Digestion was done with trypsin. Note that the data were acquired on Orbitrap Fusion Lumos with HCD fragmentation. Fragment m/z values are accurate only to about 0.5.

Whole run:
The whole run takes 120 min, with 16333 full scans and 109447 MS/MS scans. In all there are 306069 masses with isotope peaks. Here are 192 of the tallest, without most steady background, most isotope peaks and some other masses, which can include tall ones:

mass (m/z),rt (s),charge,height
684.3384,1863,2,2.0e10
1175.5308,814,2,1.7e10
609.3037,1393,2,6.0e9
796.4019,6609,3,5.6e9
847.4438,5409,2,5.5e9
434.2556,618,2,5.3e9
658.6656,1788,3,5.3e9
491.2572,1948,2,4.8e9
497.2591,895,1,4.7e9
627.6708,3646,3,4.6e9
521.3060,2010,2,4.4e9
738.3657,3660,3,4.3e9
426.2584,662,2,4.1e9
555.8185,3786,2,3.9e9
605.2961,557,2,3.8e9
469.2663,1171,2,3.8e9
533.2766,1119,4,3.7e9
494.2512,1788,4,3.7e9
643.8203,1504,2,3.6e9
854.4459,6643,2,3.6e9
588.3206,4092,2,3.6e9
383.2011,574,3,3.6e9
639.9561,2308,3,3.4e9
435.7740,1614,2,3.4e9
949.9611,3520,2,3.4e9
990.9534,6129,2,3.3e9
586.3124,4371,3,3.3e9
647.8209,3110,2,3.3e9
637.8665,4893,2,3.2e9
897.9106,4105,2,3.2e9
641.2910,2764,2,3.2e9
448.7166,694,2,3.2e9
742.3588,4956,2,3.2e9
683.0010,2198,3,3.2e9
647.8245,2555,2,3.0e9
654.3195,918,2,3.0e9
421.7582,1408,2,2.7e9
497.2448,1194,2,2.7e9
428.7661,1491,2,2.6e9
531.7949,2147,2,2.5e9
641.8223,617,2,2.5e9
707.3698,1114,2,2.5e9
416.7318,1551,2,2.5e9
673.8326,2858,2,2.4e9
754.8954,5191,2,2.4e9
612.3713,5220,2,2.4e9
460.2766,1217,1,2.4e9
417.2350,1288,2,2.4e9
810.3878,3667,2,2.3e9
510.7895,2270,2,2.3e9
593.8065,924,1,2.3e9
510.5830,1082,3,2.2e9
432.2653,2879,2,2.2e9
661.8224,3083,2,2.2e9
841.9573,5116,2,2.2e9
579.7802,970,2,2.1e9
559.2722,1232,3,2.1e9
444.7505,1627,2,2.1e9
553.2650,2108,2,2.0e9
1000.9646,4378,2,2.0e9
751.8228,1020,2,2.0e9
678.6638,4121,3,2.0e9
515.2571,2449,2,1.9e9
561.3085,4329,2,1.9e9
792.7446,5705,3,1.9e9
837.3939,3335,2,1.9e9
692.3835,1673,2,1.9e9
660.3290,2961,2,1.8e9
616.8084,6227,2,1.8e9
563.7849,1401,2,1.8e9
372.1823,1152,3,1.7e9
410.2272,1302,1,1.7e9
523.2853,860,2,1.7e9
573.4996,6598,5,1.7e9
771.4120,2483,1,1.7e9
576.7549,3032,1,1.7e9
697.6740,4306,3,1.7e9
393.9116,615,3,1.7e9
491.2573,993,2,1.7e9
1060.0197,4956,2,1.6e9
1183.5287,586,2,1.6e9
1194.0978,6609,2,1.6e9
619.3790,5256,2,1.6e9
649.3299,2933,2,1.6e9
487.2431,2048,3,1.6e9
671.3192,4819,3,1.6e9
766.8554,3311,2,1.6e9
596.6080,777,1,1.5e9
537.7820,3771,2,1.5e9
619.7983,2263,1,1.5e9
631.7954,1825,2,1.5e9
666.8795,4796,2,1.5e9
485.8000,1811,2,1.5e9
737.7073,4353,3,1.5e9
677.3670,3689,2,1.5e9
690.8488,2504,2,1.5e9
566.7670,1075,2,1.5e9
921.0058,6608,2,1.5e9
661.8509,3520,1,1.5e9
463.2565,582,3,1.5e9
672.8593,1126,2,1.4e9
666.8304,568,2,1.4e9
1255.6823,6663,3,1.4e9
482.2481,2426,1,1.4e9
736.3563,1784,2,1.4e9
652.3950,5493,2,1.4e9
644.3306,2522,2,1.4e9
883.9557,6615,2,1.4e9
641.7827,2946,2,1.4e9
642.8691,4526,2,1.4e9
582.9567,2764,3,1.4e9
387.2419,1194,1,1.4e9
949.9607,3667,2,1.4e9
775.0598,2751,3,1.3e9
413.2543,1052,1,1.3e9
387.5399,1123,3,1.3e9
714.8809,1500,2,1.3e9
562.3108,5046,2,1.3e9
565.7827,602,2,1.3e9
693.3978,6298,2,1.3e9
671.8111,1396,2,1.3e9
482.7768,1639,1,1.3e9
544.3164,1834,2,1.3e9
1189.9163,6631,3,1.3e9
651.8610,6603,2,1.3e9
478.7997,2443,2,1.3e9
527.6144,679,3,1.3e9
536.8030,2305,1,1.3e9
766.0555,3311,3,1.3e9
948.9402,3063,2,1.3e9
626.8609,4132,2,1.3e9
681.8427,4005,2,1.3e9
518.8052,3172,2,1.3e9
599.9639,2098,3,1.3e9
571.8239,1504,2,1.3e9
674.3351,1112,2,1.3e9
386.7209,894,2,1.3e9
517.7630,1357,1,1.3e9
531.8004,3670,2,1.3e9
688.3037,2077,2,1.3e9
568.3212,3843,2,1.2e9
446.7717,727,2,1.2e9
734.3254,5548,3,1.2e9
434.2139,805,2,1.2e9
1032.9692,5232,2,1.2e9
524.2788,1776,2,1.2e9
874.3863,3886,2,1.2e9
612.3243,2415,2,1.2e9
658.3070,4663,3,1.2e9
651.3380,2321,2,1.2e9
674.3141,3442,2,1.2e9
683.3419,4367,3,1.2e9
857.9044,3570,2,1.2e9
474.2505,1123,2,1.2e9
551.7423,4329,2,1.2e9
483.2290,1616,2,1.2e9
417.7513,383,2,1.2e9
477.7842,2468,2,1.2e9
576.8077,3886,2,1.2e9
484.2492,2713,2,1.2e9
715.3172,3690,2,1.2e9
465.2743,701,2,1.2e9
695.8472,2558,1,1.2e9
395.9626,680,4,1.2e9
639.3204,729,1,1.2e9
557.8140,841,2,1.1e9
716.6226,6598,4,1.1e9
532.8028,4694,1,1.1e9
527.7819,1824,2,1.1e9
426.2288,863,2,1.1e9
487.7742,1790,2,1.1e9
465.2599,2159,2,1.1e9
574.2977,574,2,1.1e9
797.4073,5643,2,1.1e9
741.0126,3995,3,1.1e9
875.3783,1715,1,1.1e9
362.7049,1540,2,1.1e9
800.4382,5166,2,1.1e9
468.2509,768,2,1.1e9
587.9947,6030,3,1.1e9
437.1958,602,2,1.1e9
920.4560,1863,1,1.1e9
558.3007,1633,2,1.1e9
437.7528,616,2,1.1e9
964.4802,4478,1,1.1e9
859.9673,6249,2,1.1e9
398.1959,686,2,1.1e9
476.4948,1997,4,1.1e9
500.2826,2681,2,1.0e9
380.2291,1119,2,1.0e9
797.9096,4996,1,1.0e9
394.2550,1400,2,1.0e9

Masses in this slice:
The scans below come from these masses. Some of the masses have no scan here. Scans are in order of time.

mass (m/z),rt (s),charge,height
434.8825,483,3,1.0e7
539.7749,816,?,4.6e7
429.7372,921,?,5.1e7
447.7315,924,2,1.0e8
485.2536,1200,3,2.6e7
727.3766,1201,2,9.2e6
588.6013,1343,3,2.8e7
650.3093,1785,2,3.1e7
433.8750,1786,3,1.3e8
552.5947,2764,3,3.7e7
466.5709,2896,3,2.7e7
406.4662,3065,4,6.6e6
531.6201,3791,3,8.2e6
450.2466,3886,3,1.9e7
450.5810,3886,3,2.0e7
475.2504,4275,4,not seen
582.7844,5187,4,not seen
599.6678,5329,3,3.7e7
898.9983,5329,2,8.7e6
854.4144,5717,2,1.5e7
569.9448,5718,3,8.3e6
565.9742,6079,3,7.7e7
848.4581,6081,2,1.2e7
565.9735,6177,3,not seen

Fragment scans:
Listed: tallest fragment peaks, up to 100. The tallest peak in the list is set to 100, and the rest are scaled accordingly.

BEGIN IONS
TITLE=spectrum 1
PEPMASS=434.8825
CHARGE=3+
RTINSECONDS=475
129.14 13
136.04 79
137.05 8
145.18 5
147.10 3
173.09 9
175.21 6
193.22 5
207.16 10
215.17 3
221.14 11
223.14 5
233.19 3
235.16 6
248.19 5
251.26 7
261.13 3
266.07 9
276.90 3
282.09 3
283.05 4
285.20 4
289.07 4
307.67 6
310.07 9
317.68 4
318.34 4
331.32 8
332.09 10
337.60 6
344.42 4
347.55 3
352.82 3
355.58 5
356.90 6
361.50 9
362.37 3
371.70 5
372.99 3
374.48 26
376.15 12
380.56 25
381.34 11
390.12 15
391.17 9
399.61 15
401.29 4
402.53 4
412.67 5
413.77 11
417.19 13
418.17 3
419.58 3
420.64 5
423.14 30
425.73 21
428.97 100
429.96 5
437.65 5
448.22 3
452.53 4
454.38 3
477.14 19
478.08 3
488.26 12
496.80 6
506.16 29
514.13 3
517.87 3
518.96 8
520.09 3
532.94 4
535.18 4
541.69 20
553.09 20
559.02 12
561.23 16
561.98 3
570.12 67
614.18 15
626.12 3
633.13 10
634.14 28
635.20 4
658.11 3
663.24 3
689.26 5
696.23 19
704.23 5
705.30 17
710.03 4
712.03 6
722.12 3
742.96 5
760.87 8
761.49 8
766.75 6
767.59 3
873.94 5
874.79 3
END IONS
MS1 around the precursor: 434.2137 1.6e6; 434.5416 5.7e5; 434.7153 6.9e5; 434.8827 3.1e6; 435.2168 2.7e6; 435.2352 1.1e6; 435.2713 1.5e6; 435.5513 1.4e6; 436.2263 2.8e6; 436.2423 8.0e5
Best candidate: YGAHIFHTSNR, 99%
Assignments:
mz,ion
136.04,imm. Y
221.14,b2
289.07,y2
310.07,b8^3+
361.50,y9^3+
376.15,y3
413.77,b7^2+
437.65,y7^2+
477.14,y4
478.08,y4 M+1
506.16,y8^2+
541.69,y9^2+
561.23,y10-H2O^2+
570.12,y10^2+
614.18,y5
689.26,b6

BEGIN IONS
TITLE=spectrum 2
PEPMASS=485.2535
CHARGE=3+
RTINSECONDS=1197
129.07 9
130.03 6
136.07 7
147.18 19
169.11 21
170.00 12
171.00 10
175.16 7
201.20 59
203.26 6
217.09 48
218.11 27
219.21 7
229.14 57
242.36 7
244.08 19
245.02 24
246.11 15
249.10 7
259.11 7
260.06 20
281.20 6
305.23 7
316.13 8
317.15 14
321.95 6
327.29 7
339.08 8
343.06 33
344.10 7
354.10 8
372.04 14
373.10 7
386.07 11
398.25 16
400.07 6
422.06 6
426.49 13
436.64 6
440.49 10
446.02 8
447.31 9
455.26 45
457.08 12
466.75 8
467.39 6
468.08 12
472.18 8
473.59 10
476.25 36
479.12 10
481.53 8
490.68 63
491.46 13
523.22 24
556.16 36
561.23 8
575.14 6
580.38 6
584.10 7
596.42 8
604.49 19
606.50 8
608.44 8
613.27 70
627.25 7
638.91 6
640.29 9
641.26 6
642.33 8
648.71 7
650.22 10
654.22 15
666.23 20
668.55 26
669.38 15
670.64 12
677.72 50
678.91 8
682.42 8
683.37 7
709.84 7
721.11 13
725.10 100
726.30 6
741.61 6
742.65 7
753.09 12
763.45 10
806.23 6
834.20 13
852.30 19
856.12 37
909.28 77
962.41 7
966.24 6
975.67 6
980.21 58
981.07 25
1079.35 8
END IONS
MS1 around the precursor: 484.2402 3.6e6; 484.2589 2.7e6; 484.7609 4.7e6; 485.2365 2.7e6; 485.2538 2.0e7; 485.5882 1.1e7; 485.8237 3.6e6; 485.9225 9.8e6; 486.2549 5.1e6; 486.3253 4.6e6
Best candidate: VENMAGGEGHVIIK, 99%
Assignments:
mz,ion
129.07,y1-H2O
147.18,y1
201.20,a2
229.14,b2
260.06,y2
343.06,b3
398.25,y7^2+
426.49,y8^2+
455.26,y9^2+
457.08,b4-NH3
472.18,y4
490.68,y10^2+
556.16,y11^2+
584.10,b6-H2O
613.27,y12^2+
654.22,b13^2+
666.23,y6
677.72,y13^2+
852.30,y8
909.28,y9
980.21,y10
981.07,y10 M+1

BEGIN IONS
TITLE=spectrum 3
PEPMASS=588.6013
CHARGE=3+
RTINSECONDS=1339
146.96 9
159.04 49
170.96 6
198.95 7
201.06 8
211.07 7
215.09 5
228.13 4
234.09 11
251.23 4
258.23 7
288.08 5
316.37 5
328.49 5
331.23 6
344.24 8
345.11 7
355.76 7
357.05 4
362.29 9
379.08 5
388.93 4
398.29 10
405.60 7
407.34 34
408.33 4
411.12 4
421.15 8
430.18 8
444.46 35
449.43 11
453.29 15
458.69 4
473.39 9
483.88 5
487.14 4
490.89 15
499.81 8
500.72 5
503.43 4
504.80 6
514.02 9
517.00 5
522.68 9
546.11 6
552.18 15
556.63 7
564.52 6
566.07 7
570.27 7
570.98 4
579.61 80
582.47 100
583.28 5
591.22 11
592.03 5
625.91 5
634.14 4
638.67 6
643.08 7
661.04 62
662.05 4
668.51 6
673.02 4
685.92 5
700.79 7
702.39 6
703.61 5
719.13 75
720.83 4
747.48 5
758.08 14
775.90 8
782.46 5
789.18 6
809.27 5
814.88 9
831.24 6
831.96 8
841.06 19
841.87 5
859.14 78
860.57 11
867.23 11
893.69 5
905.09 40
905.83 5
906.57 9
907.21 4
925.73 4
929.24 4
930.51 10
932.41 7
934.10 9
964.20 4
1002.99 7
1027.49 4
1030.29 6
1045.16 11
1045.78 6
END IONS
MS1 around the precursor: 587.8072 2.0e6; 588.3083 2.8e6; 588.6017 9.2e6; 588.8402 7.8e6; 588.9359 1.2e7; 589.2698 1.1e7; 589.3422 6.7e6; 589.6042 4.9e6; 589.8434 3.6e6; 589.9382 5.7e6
Best candidate: MREEDPTWEVEQSK, 99%
Assignments:
mz,ion
146.96,y1
159.04,imm. W
234.09,y2
288.08,b2
430.18,b7^2+
453.29,y7^2+
490.89,y4
514.02,b8-H2O^2+
546.11,b4
552.18,y9^2+
582.47,p-H2O^3+
661.04,b5
662.05,b5 M+1
719.13,y6
758.08,b6
841.06,b7-H2O
841.87,b7-H2O M+1
859.14,b7
905.09,y7
1045.16,b8

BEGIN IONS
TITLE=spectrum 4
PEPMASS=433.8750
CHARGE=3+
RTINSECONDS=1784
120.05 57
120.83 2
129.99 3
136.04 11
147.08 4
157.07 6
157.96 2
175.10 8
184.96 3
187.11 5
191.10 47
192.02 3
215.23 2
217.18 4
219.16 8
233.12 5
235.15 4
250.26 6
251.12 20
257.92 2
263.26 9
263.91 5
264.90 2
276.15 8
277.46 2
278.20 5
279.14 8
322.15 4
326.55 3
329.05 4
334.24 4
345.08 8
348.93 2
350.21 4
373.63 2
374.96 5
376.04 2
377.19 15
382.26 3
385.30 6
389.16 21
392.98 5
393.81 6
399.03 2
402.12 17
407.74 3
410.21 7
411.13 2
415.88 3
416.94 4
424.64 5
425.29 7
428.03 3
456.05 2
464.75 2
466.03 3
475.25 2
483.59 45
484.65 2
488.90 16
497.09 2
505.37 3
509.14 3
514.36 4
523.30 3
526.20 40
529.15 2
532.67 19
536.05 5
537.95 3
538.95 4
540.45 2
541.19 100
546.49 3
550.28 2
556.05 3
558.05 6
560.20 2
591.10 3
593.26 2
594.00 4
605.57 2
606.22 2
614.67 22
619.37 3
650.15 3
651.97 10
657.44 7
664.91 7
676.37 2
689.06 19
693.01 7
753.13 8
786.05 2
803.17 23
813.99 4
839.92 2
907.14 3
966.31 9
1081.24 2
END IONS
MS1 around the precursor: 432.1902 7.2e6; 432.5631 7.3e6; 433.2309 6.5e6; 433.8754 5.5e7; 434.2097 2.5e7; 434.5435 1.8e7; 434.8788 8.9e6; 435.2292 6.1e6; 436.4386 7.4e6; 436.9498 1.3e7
Best candidate: AFDYNYHLTR, 99%
Assignments:
mz,ion
120.05,imm. F
136.04,imm. Y
175.10,y1
191.10,a2
219.16,b2
276.15,y2
389.16,y3
402.12,y6^2+
483.59,y7^2+
497.09,b4
526.20,y4
532.67,y8-NH3^2+ or y8-H2O^2+
541.19,y8^2+
614.67,y9^2+
689.06,y5
803.17,y6
966.31,y7

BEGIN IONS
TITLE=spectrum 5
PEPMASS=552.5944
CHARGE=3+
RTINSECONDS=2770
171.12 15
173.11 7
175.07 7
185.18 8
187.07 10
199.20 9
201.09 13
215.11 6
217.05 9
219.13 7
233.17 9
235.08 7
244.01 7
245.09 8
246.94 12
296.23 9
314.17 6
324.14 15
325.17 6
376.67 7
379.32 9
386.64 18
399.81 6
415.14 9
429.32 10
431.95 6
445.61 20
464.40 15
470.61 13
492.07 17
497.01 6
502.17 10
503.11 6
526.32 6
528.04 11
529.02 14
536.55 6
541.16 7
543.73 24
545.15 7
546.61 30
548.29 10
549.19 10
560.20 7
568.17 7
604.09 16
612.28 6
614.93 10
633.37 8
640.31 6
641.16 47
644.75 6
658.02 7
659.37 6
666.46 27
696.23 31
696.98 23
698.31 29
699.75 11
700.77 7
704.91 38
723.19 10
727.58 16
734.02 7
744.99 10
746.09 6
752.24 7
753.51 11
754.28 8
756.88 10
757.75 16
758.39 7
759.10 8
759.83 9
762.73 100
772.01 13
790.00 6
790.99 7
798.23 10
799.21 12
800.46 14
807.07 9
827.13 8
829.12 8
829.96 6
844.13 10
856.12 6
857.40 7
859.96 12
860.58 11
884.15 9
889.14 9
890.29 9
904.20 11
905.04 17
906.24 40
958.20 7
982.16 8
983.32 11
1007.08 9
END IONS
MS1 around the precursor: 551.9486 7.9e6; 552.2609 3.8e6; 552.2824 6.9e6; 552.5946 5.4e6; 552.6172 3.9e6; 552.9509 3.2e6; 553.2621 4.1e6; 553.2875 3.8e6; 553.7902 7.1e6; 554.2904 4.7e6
Best candidate: MDQGQITEHIVC[Nethylmaleimide]R at M+1, 99%
Assignments:
mz,ion
175.07,y1
219.13,a2
246.94,b2
415.14,b4-NH3
492.07,y7^2+
502.17,y3
546.61,p-H2O^3+
548.29,y8^2+
560.20,b5
612.28,y9^2+
641.16,y10^2+
704.91,y11^2+
762.73,y12^2+

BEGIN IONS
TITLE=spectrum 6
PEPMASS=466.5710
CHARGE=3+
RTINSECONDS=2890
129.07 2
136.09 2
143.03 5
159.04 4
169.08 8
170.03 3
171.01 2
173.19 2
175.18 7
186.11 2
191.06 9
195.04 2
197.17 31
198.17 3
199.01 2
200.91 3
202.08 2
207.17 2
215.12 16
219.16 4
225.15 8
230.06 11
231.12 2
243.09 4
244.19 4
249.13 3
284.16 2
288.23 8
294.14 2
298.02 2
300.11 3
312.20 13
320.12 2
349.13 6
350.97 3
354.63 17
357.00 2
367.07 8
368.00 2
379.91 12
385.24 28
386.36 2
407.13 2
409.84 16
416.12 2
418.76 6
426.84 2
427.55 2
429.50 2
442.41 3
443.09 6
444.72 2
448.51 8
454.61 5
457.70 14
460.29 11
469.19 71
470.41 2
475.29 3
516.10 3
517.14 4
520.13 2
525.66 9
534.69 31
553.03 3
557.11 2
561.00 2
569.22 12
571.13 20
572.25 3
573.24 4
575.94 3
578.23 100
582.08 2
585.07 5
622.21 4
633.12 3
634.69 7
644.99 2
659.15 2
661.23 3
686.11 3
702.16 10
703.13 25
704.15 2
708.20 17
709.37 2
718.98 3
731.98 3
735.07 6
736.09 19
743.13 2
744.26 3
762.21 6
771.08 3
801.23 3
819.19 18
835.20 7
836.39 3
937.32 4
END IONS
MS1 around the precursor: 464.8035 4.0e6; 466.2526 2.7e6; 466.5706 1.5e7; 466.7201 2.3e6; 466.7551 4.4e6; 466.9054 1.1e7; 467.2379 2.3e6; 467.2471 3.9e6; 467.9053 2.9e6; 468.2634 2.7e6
Best candidate: ELSMTQHWPIR, 99%
Assignments:
mz,ion
159.04,imm. W
215.12,a2
243.09,b2
354.63,y5^2+
367.07,y3-H2O
368.00,y3-H2O M+1
385.24,y3
386.36,y3 M+1
469.19,y7^2+
525.66,y8-H2O^2+
534.69,y8^2+
569.22,y9-H2O^2+
571.13,y4
572.25,y4 M+1
578.23,y9^2+
708.20,y5
709.37,y5 M+1
819.19,y6-NH3
937.32,y7

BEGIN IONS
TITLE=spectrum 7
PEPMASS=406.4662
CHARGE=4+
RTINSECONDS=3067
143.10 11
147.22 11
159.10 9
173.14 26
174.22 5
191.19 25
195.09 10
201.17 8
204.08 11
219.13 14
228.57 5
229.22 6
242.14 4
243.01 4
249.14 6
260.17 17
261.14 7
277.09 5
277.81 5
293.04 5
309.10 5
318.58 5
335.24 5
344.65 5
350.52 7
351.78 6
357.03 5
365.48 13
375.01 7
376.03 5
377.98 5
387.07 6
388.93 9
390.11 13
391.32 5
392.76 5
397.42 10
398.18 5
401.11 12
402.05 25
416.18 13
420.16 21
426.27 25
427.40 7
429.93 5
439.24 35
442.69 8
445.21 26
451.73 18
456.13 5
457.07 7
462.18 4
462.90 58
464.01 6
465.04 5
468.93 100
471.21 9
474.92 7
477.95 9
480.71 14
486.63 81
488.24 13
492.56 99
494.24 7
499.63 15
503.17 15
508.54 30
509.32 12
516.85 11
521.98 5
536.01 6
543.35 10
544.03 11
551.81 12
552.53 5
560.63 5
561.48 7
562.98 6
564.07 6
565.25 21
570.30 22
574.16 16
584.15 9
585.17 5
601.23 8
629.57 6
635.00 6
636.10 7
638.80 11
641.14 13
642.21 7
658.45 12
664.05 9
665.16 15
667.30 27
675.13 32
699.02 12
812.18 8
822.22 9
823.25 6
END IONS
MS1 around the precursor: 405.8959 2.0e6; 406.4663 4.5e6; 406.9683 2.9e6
Best candidate: FAAGHDLVHTALWGK, 99%
Assignments:
mz,ion
159.10,imm. W
204.08,y2
219.13,b2
390.11,y3
402.05,p-H2O^4+
468.93,y13^3+
492.56,y14^3+
503.17,y4
570.30,y10^2+
574.16,y5
638.80,y11^2+
667.30,y12^2+
675.13,y6

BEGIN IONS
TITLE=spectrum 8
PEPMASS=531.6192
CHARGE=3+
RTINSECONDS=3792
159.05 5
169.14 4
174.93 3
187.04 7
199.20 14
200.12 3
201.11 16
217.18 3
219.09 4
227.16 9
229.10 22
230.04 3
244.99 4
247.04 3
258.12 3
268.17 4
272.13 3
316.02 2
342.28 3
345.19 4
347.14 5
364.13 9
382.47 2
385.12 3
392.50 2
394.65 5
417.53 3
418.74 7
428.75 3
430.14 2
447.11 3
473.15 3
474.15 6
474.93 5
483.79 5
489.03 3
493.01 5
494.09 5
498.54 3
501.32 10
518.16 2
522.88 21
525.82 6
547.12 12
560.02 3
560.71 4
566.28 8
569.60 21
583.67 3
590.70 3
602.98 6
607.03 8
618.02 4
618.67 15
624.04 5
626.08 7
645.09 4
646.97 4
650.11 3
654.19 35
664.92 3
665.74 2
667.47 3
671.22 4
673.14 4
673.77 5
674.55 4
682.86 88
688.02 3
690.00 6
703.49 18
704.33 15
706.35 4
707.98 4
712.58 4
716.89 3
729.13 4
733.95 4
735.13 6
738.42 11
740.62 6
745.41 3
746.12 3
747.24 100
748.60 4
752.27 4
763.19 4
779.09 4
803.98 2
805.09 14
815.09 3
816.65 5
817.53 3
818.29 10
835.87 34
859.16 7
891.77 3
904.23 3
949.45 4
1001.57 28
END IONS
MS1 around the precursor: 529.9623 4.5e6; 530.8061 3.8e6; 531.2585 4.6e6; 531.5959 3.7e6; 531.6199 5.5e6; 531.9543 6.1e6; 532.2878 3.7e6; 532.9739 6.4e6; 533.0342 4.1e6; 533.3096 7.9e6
Best candidate: VELIHPVAMEEGLR, 99%
Assignments:
mz,ion
201.11,a2
229.10,b2
342.28,b3
501.32,y9^2+
569.60,y10^2+
682.86,y12^2+
738.42,y13-H2O^2+
747.24,y13^2+
1001.57,y9

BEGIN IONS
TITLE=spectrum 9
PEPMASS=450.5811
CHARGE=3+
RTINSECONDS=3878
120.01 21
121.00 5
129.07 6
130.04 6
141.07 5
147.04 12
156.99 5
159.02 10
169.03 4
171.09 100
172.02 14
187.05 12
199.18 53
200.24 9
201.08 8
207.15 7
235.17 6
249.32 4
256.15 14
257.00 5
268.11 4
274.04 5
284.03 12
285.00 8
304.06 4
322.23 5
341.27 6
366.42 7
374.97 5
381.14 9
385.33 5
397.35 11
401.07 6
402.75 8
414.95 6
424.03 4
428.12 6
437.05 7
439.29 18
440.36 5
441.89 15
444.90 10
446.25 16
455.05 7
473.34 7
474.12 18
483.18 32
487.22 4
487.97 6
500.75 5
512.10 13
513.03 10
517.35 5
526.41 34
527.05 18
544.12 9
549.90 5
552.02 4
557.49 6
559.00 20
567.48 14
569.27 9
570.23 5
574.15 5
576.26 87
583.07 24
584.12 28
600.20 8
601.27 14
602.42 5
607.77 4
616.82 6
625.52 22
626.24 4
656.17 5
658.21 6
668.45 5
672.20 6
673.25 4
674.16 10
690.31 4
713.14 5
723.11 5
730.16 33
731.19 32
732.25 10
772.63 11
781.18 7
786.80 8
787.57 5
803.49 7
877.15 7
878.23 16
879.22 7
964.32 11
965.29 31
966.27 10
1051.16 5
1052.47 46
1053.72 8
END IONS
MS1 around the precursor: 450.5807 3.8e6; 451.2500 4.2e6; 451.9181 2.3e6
Best candidate: VVVSSFFADIHK at M+1, 99%
Assignments:
mz,ion
120.01,imm. F
147.04,y1
171.09,a2
199.18,b2 or y3^2+
284.03,y2
439.29,y7^2+
483.18,y8^2+
512.10,y4
526.41,y9^2+
576.26,y10^2+
583.07,y5
625.52,y11^2+
730.16,y6
877.15,y7
964.32,y8

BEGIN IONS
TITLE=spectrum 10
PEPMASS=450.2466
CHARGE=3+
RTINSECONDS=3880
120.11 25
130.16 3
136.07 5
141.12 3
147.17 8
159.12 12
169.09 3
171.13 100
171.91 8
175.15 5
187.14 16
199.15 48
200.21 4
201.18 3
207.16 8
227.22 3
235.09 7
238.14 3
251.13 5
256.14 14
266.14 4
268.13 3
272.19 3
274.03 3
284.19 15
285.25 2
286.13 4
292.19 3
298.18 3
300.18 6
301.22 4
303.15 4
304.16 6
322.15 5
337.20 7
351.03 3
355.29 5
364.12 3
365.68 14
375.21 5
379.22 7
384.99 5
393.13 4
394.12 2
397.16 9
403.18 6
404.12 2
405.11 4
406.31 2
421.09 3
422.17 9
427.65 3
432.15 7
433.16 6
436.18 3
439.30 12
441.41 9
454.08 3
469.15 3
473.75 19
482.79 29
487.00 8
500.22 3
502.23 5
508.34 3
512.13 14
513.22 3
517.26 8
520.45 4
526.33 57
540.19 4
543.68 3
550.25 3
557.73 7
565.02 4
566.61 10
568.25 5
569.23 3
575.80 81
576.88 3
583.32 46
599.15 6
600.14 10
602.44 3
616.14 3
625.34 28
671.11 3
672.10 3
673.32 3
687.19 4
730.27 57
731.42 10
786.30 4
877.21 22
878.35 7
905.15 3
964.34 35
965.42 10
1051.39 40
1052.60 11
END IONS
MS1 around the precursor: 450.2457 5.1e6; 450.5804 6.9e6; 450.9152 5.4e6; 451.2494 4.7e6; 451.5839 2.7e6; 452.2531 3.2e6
Best candidate: VVVSSFFADIHK, 99%
Assignments:
mz,ion
120.11,imm. F
171.13,a2
199.15,b2 or y3^2+
284.19,y2
298.18,b3
365.68,y6^2+
384.99,b4
397.16,y3
439.30,y7^2+
473.75,y8-H2O^2+
482.79,y8^2+
512.13,y4
513.22,y4 M+1
517.26,y9-H2O^2+
526.33,y9^2+
575.80,y10^2+
583.32,y5
625.34,y11^2+
730.27,y6
731.42,y6 M+1
877.21,y7
878.35,y7 M+1
964.34,y8
965.42,y8 M+1
1051.39,y9

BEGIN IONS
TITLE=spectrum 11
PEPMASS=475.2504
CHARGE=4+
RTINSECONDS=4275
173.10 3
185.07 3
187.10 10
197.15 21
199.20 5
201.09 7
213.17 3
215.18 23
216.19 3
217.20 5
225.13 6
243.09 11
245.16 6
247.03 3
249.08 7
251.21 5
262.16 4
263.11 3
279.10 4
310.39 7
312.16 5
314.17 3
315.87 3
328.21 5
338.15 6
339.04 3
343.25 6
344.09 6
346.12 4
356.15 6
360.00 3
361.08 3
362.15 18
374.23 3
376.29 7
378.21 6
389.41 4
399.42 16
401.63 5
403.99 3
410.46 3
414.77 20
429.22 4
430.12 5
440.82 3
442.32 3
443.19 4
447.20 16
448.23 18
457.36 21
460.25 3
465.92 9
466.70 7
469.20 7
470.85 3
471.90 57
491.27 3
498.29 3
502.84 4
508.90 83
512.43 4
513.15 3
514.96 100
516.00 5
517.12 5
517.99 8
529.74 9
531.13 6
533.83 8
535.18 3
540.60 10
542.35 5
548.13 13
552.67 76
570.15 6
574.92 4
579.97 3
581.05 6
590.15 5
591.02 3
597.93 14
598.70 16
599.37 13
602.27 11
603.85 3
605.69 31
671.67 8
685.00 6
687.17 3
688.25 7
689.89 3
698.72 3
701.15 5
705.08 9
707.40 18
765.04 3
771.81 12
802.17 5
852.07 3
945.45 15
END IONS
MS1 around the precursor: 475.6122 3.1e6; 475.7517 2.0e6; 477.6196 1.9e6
Best candidate: ELIEAFHIPYHGISSGK, 99%
Assignments:
mz,ion
187.10,y2-NH3
215.18,a2
243.09,b2
328.21,a3
356.15,b3
378.21,y4
399.42,y11^3+
448.23,y12^3+
471.90,y13^3+
491.27,y5
514.96,y14^3+
529.74,y10^2+
548.13,y6
552.67,y15^3+
707.40,y13^2+
771.81,y14^2+
945.45,y9

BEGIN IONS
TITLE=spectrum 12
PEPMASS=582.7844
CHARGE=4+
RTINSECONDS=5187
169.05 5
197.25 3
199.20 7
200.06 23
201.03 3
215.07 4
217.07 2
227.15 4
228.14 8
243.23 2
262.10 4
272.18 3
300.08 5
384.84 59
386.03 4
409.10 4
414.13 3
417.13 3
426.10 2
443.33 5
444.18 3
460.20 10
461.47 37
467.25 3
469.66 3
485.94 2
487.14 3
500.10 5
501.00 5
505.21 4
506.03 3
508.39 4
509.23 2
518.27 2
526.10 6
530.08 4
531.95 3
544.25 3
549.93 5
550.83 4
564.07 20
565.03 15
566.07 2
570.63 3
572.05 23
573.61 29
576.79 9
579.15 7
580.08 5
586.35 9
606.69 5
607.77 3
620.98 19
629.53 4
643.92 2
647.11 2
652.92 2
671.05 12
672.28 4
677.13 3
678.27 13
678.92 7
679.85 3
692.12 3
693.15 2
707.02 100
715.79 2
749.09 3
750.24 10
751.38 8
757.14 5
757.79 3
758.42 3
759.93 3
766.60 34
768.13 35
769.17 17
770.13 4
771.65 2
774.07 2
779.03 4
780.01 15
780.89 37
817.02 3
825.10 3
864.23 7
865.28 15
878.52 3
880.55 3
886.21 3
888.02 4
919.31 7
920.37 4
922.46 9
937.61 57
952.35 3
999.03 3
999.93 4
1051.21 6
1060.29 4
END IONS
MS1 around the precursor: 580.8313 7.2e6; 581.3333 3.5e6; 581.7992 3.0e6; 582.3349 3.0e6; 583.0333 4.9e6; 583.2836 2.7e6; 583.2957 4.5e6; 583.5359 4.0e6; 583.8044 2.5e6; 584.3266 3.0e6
Best candidate: RANEDYHLQIDGFPVYFDK at M+1, 99%
Assignments:
mz,ion
200.06,a2
228.14,b2
262.10,y2
384.84,y6^2+
409.10,y3
564.07,b9^2+
572.05,y4
620.98,b10^2+
671.05,y5
678.27,b11^2+
707.02,b12^2+
749.09,b6
750.24,y6-H2O
768.13,y6
769.17,y6 M+1
780.01,b13^2+
886.21,b7

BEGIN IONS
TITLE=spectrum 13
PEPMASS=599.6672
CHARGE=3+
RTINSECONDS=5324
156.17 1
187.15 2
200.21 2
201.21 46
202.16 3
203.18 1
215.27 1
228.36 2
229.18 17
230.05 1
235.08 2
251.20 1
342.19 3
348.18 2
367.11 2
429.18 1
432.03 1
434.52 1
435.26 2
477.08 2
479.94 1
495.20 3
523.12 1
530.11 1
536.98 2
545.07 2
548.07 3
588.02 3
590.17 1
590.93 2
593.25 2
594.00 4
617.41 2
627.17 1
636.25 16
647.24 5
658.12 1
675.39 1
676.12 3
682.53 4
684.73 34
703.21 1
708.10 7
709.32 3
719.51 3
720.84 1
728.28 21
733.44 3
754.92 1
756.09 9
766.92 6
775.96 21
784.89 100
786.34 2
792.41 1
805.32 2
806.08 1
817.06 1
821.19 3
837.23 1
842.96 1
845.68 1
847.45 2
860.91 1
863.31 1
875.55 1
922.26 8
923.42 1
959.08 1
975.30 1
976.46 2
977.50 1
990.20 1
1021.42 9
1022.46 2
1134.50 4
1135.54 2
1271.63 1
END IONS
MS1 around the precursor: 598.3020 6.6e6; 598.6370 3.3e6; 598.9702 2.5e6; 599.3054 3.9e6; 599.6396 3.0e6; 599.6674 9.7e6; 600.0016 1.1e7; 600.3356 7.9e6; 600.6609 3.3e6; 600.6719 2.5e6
Best candidate: DILSPHLVTLNVQGYK, 99%
Assignments:
mz,ion
201.21,a2
229.18,b2
342.19,b3
495.20,y4
545.07,b10^2+
636.25,y11^2+
684.73,y12^2+
708.10,y6
728.28,y13^2+
775.96,y14-H2O^2+ or b7
784.89,y14^2+
821.19,y7
922.26,y8
923.42,y8 M+1
976.46,b9
977.50,b9 M+1
1021.42,y9
1022.46,y9 M+1
1134.50,y10
1135.54,y10 M+1

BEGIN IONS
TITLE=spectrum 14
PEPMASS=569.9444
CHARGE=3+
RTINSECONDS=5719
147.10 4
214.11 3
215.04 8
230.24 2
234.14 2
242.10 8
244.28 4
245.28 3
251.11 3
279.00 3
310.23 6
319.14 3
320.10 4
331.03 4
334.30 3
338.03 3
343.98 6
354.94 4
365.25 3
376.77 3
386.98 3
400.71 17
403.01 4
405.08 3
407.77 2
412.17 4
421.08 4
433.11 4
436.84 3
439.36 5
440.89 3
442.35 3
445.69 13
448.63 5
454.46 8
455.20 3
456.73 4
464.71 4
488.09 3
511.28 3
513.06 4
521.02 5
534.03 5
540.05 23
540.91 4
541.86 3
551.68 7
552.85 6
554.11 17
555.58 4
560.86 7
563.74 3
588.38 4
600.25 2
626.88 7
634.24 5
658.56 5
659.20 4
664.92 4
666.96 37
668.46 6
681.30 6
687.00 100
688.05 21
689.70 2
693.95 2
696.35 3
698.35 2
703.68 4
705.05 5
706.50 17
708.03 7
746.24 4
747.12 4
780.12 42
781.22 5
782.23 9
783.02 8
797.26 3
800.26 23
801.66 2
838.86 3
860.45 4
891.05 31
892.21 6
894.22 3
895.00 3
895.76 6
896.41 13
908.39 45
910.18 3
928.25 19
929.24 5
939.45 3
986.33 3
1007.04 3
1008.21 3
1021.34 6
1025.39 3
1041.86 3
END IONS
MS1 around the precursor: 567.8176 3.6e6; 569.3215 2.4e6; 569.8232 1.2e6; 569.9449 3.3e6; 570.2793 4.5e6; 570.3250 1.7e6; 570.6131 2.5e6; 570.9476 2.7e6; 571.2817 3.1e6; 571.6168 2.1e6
Best candidate: HDTDAFIQLIDEYK, 99%
Assignments:
mz,ion
400.71,b7^2+
445.69,y7-H2O^2+
454.46,y7^2+
540.05,b5
540.91,b5 M+1
554.11,y4
666.96,y5
687.00,b6
688.05,b6 M+1
780.12,y6
782.23,b7-H2O
800.26,b7
908.39,y7
928.25,b8
929.24,b8 M+1
1021.34,y8

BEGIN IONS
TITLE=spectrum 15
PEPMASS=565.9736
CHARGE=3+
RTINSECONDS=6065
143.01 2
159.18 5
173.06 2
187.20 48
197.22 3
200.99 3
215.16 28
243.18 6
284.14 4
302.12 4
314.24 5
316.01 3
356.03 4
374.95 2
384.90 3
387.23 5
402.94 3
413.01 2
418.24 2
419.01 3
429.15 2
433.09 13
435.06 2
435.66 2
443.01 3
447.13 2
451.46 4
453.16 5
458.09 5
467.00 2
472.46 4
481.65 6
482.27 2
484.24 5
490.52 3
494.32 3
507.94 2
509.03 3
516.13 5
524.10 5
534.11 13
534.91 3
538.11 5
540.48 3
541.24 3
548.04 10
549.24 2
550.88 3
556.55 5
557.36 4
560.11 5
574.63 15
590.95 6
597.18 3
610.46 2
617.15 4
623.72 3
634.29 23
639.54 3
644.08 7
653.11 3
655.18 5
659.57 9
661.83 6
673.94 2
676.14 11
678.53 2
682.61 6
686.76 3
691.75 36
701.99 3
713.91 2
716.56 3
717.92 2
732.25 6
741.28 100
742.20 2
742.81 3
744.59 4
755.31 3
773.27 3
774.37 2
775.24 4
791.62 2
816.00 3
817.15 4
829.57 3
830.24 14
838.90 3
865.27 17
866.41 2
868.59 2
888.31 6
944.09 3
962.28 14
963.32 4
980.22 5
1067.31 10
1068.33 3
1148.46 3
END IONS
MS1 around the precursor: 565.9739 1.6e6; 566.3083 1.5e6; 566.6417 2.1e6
Best candidate: TIVDSISDPIMHIVR, 99%
Assignments:
mz,ion
187.20,a2
215.16,b2 or b4^2+
387.23,y3
429.15,b4
433.09,y7^2+
516.13,b5
524.10,y4
534.11,y9^2+
634.29,y11^2+
691.75,y12^2+
741.28,y13^2+
865.27,y7
866.41,y7 M+1
962.28,y8-H2O
963.32,y8-H2O M+1
1067.31,y9
1068.33,y9 M+1

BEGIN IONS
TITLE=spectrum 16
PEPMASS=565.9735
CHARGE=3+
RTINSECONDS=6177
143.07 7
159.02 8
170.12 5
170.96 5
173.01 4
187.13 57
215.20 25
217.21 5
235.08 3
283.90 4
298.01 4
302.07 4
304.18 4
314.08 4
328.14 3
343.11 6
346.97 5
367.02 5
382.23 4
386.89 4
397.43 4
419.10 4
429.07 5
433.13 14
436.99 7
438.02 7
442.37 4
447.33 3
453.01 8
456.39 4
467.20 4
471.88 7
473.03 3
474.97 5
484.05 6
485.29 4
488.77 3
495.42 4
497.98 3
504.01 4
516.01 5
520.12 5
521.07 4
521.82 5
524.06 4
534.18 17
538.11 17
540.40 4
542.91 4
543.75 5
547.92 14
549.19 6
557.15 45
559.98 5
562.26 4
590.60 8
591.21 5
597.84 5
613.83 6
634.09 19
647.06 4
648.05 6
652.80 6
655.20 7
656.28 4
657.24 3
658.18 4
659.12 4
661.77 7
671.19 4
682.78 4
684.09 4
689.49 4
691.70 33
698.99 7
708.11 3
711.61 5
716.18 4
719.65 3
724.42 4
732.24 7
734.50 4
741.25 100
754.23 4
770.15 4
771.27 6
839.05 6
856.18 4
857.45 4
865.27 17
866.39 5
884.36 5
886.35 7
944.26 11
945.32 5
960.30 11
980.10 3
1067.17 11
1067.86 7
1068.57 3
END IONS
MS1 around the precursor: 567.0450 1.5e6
Same precursor as scan 15, but 2 min later. The peaks in common include scan 15's b4, y7, y7^2+, y9, y9^2+, y11^2+, y12^2+ and y13^2+.
Best candidate: TIVDSISDPIMHIVR, 99%
Assignments:
mz,ion
187.13,a2
215.20,b4^2+ or b2
314.08,b3
429.07,b4
433.13,y7^2+
534.18,y9^2+
634.09,y11^2+
691.70,y12^2+
716.18,b7
741.25,y13^2+
865.27,y7
866.39,y7 M+1
1067.17,y9

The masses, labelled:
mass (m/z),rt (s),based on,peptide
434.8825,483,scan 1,YGAHIFHTSNR
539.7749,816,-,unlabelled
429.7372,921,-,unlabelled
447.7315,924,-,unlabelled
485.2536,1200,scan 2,VENMAGGEGHVIIK
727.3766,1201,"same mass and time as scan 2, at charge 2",VENMAGGEGHVIIK
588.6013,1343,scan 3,MREEDPTWEVEQSK
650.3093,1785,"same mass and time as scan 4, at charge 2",AFDYNYHLTR
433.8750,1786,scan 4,AFDYNYHLTR
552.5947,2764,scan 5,MDQGQITEHIVC[Nethylmaleimide]R at M+1
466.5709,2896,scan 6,ELSMTQHWPIR
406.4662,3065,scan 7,FAAGHDLVHTALWGK
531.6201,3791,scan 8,VELIHPVAMEEGLR
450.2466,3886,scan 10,VVVSSFFADIHK
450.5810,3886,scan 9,VVVSSFFADIHK at M+1
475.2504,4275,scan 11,ELIEAFHIPYHGISSGK
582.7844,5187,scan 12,RANEDYHLQIDGFPVYFDK at M+1
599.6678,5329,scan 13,DILSPHLVTLNVQGYK
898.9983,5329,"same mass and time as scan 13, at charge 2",DILSPHLVTLNVQGYK
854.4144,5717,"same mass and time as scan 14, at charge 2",HDTDAFIQLIDEYK
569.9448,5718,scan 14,HDTDAFIQLIDEYK
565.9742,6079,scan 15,TIVDSISDPIMHIVR
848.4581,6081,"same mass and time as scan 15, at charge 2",TIVDSISDPIMHIVR
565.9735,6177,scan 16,TIVDSISDPIMHIVR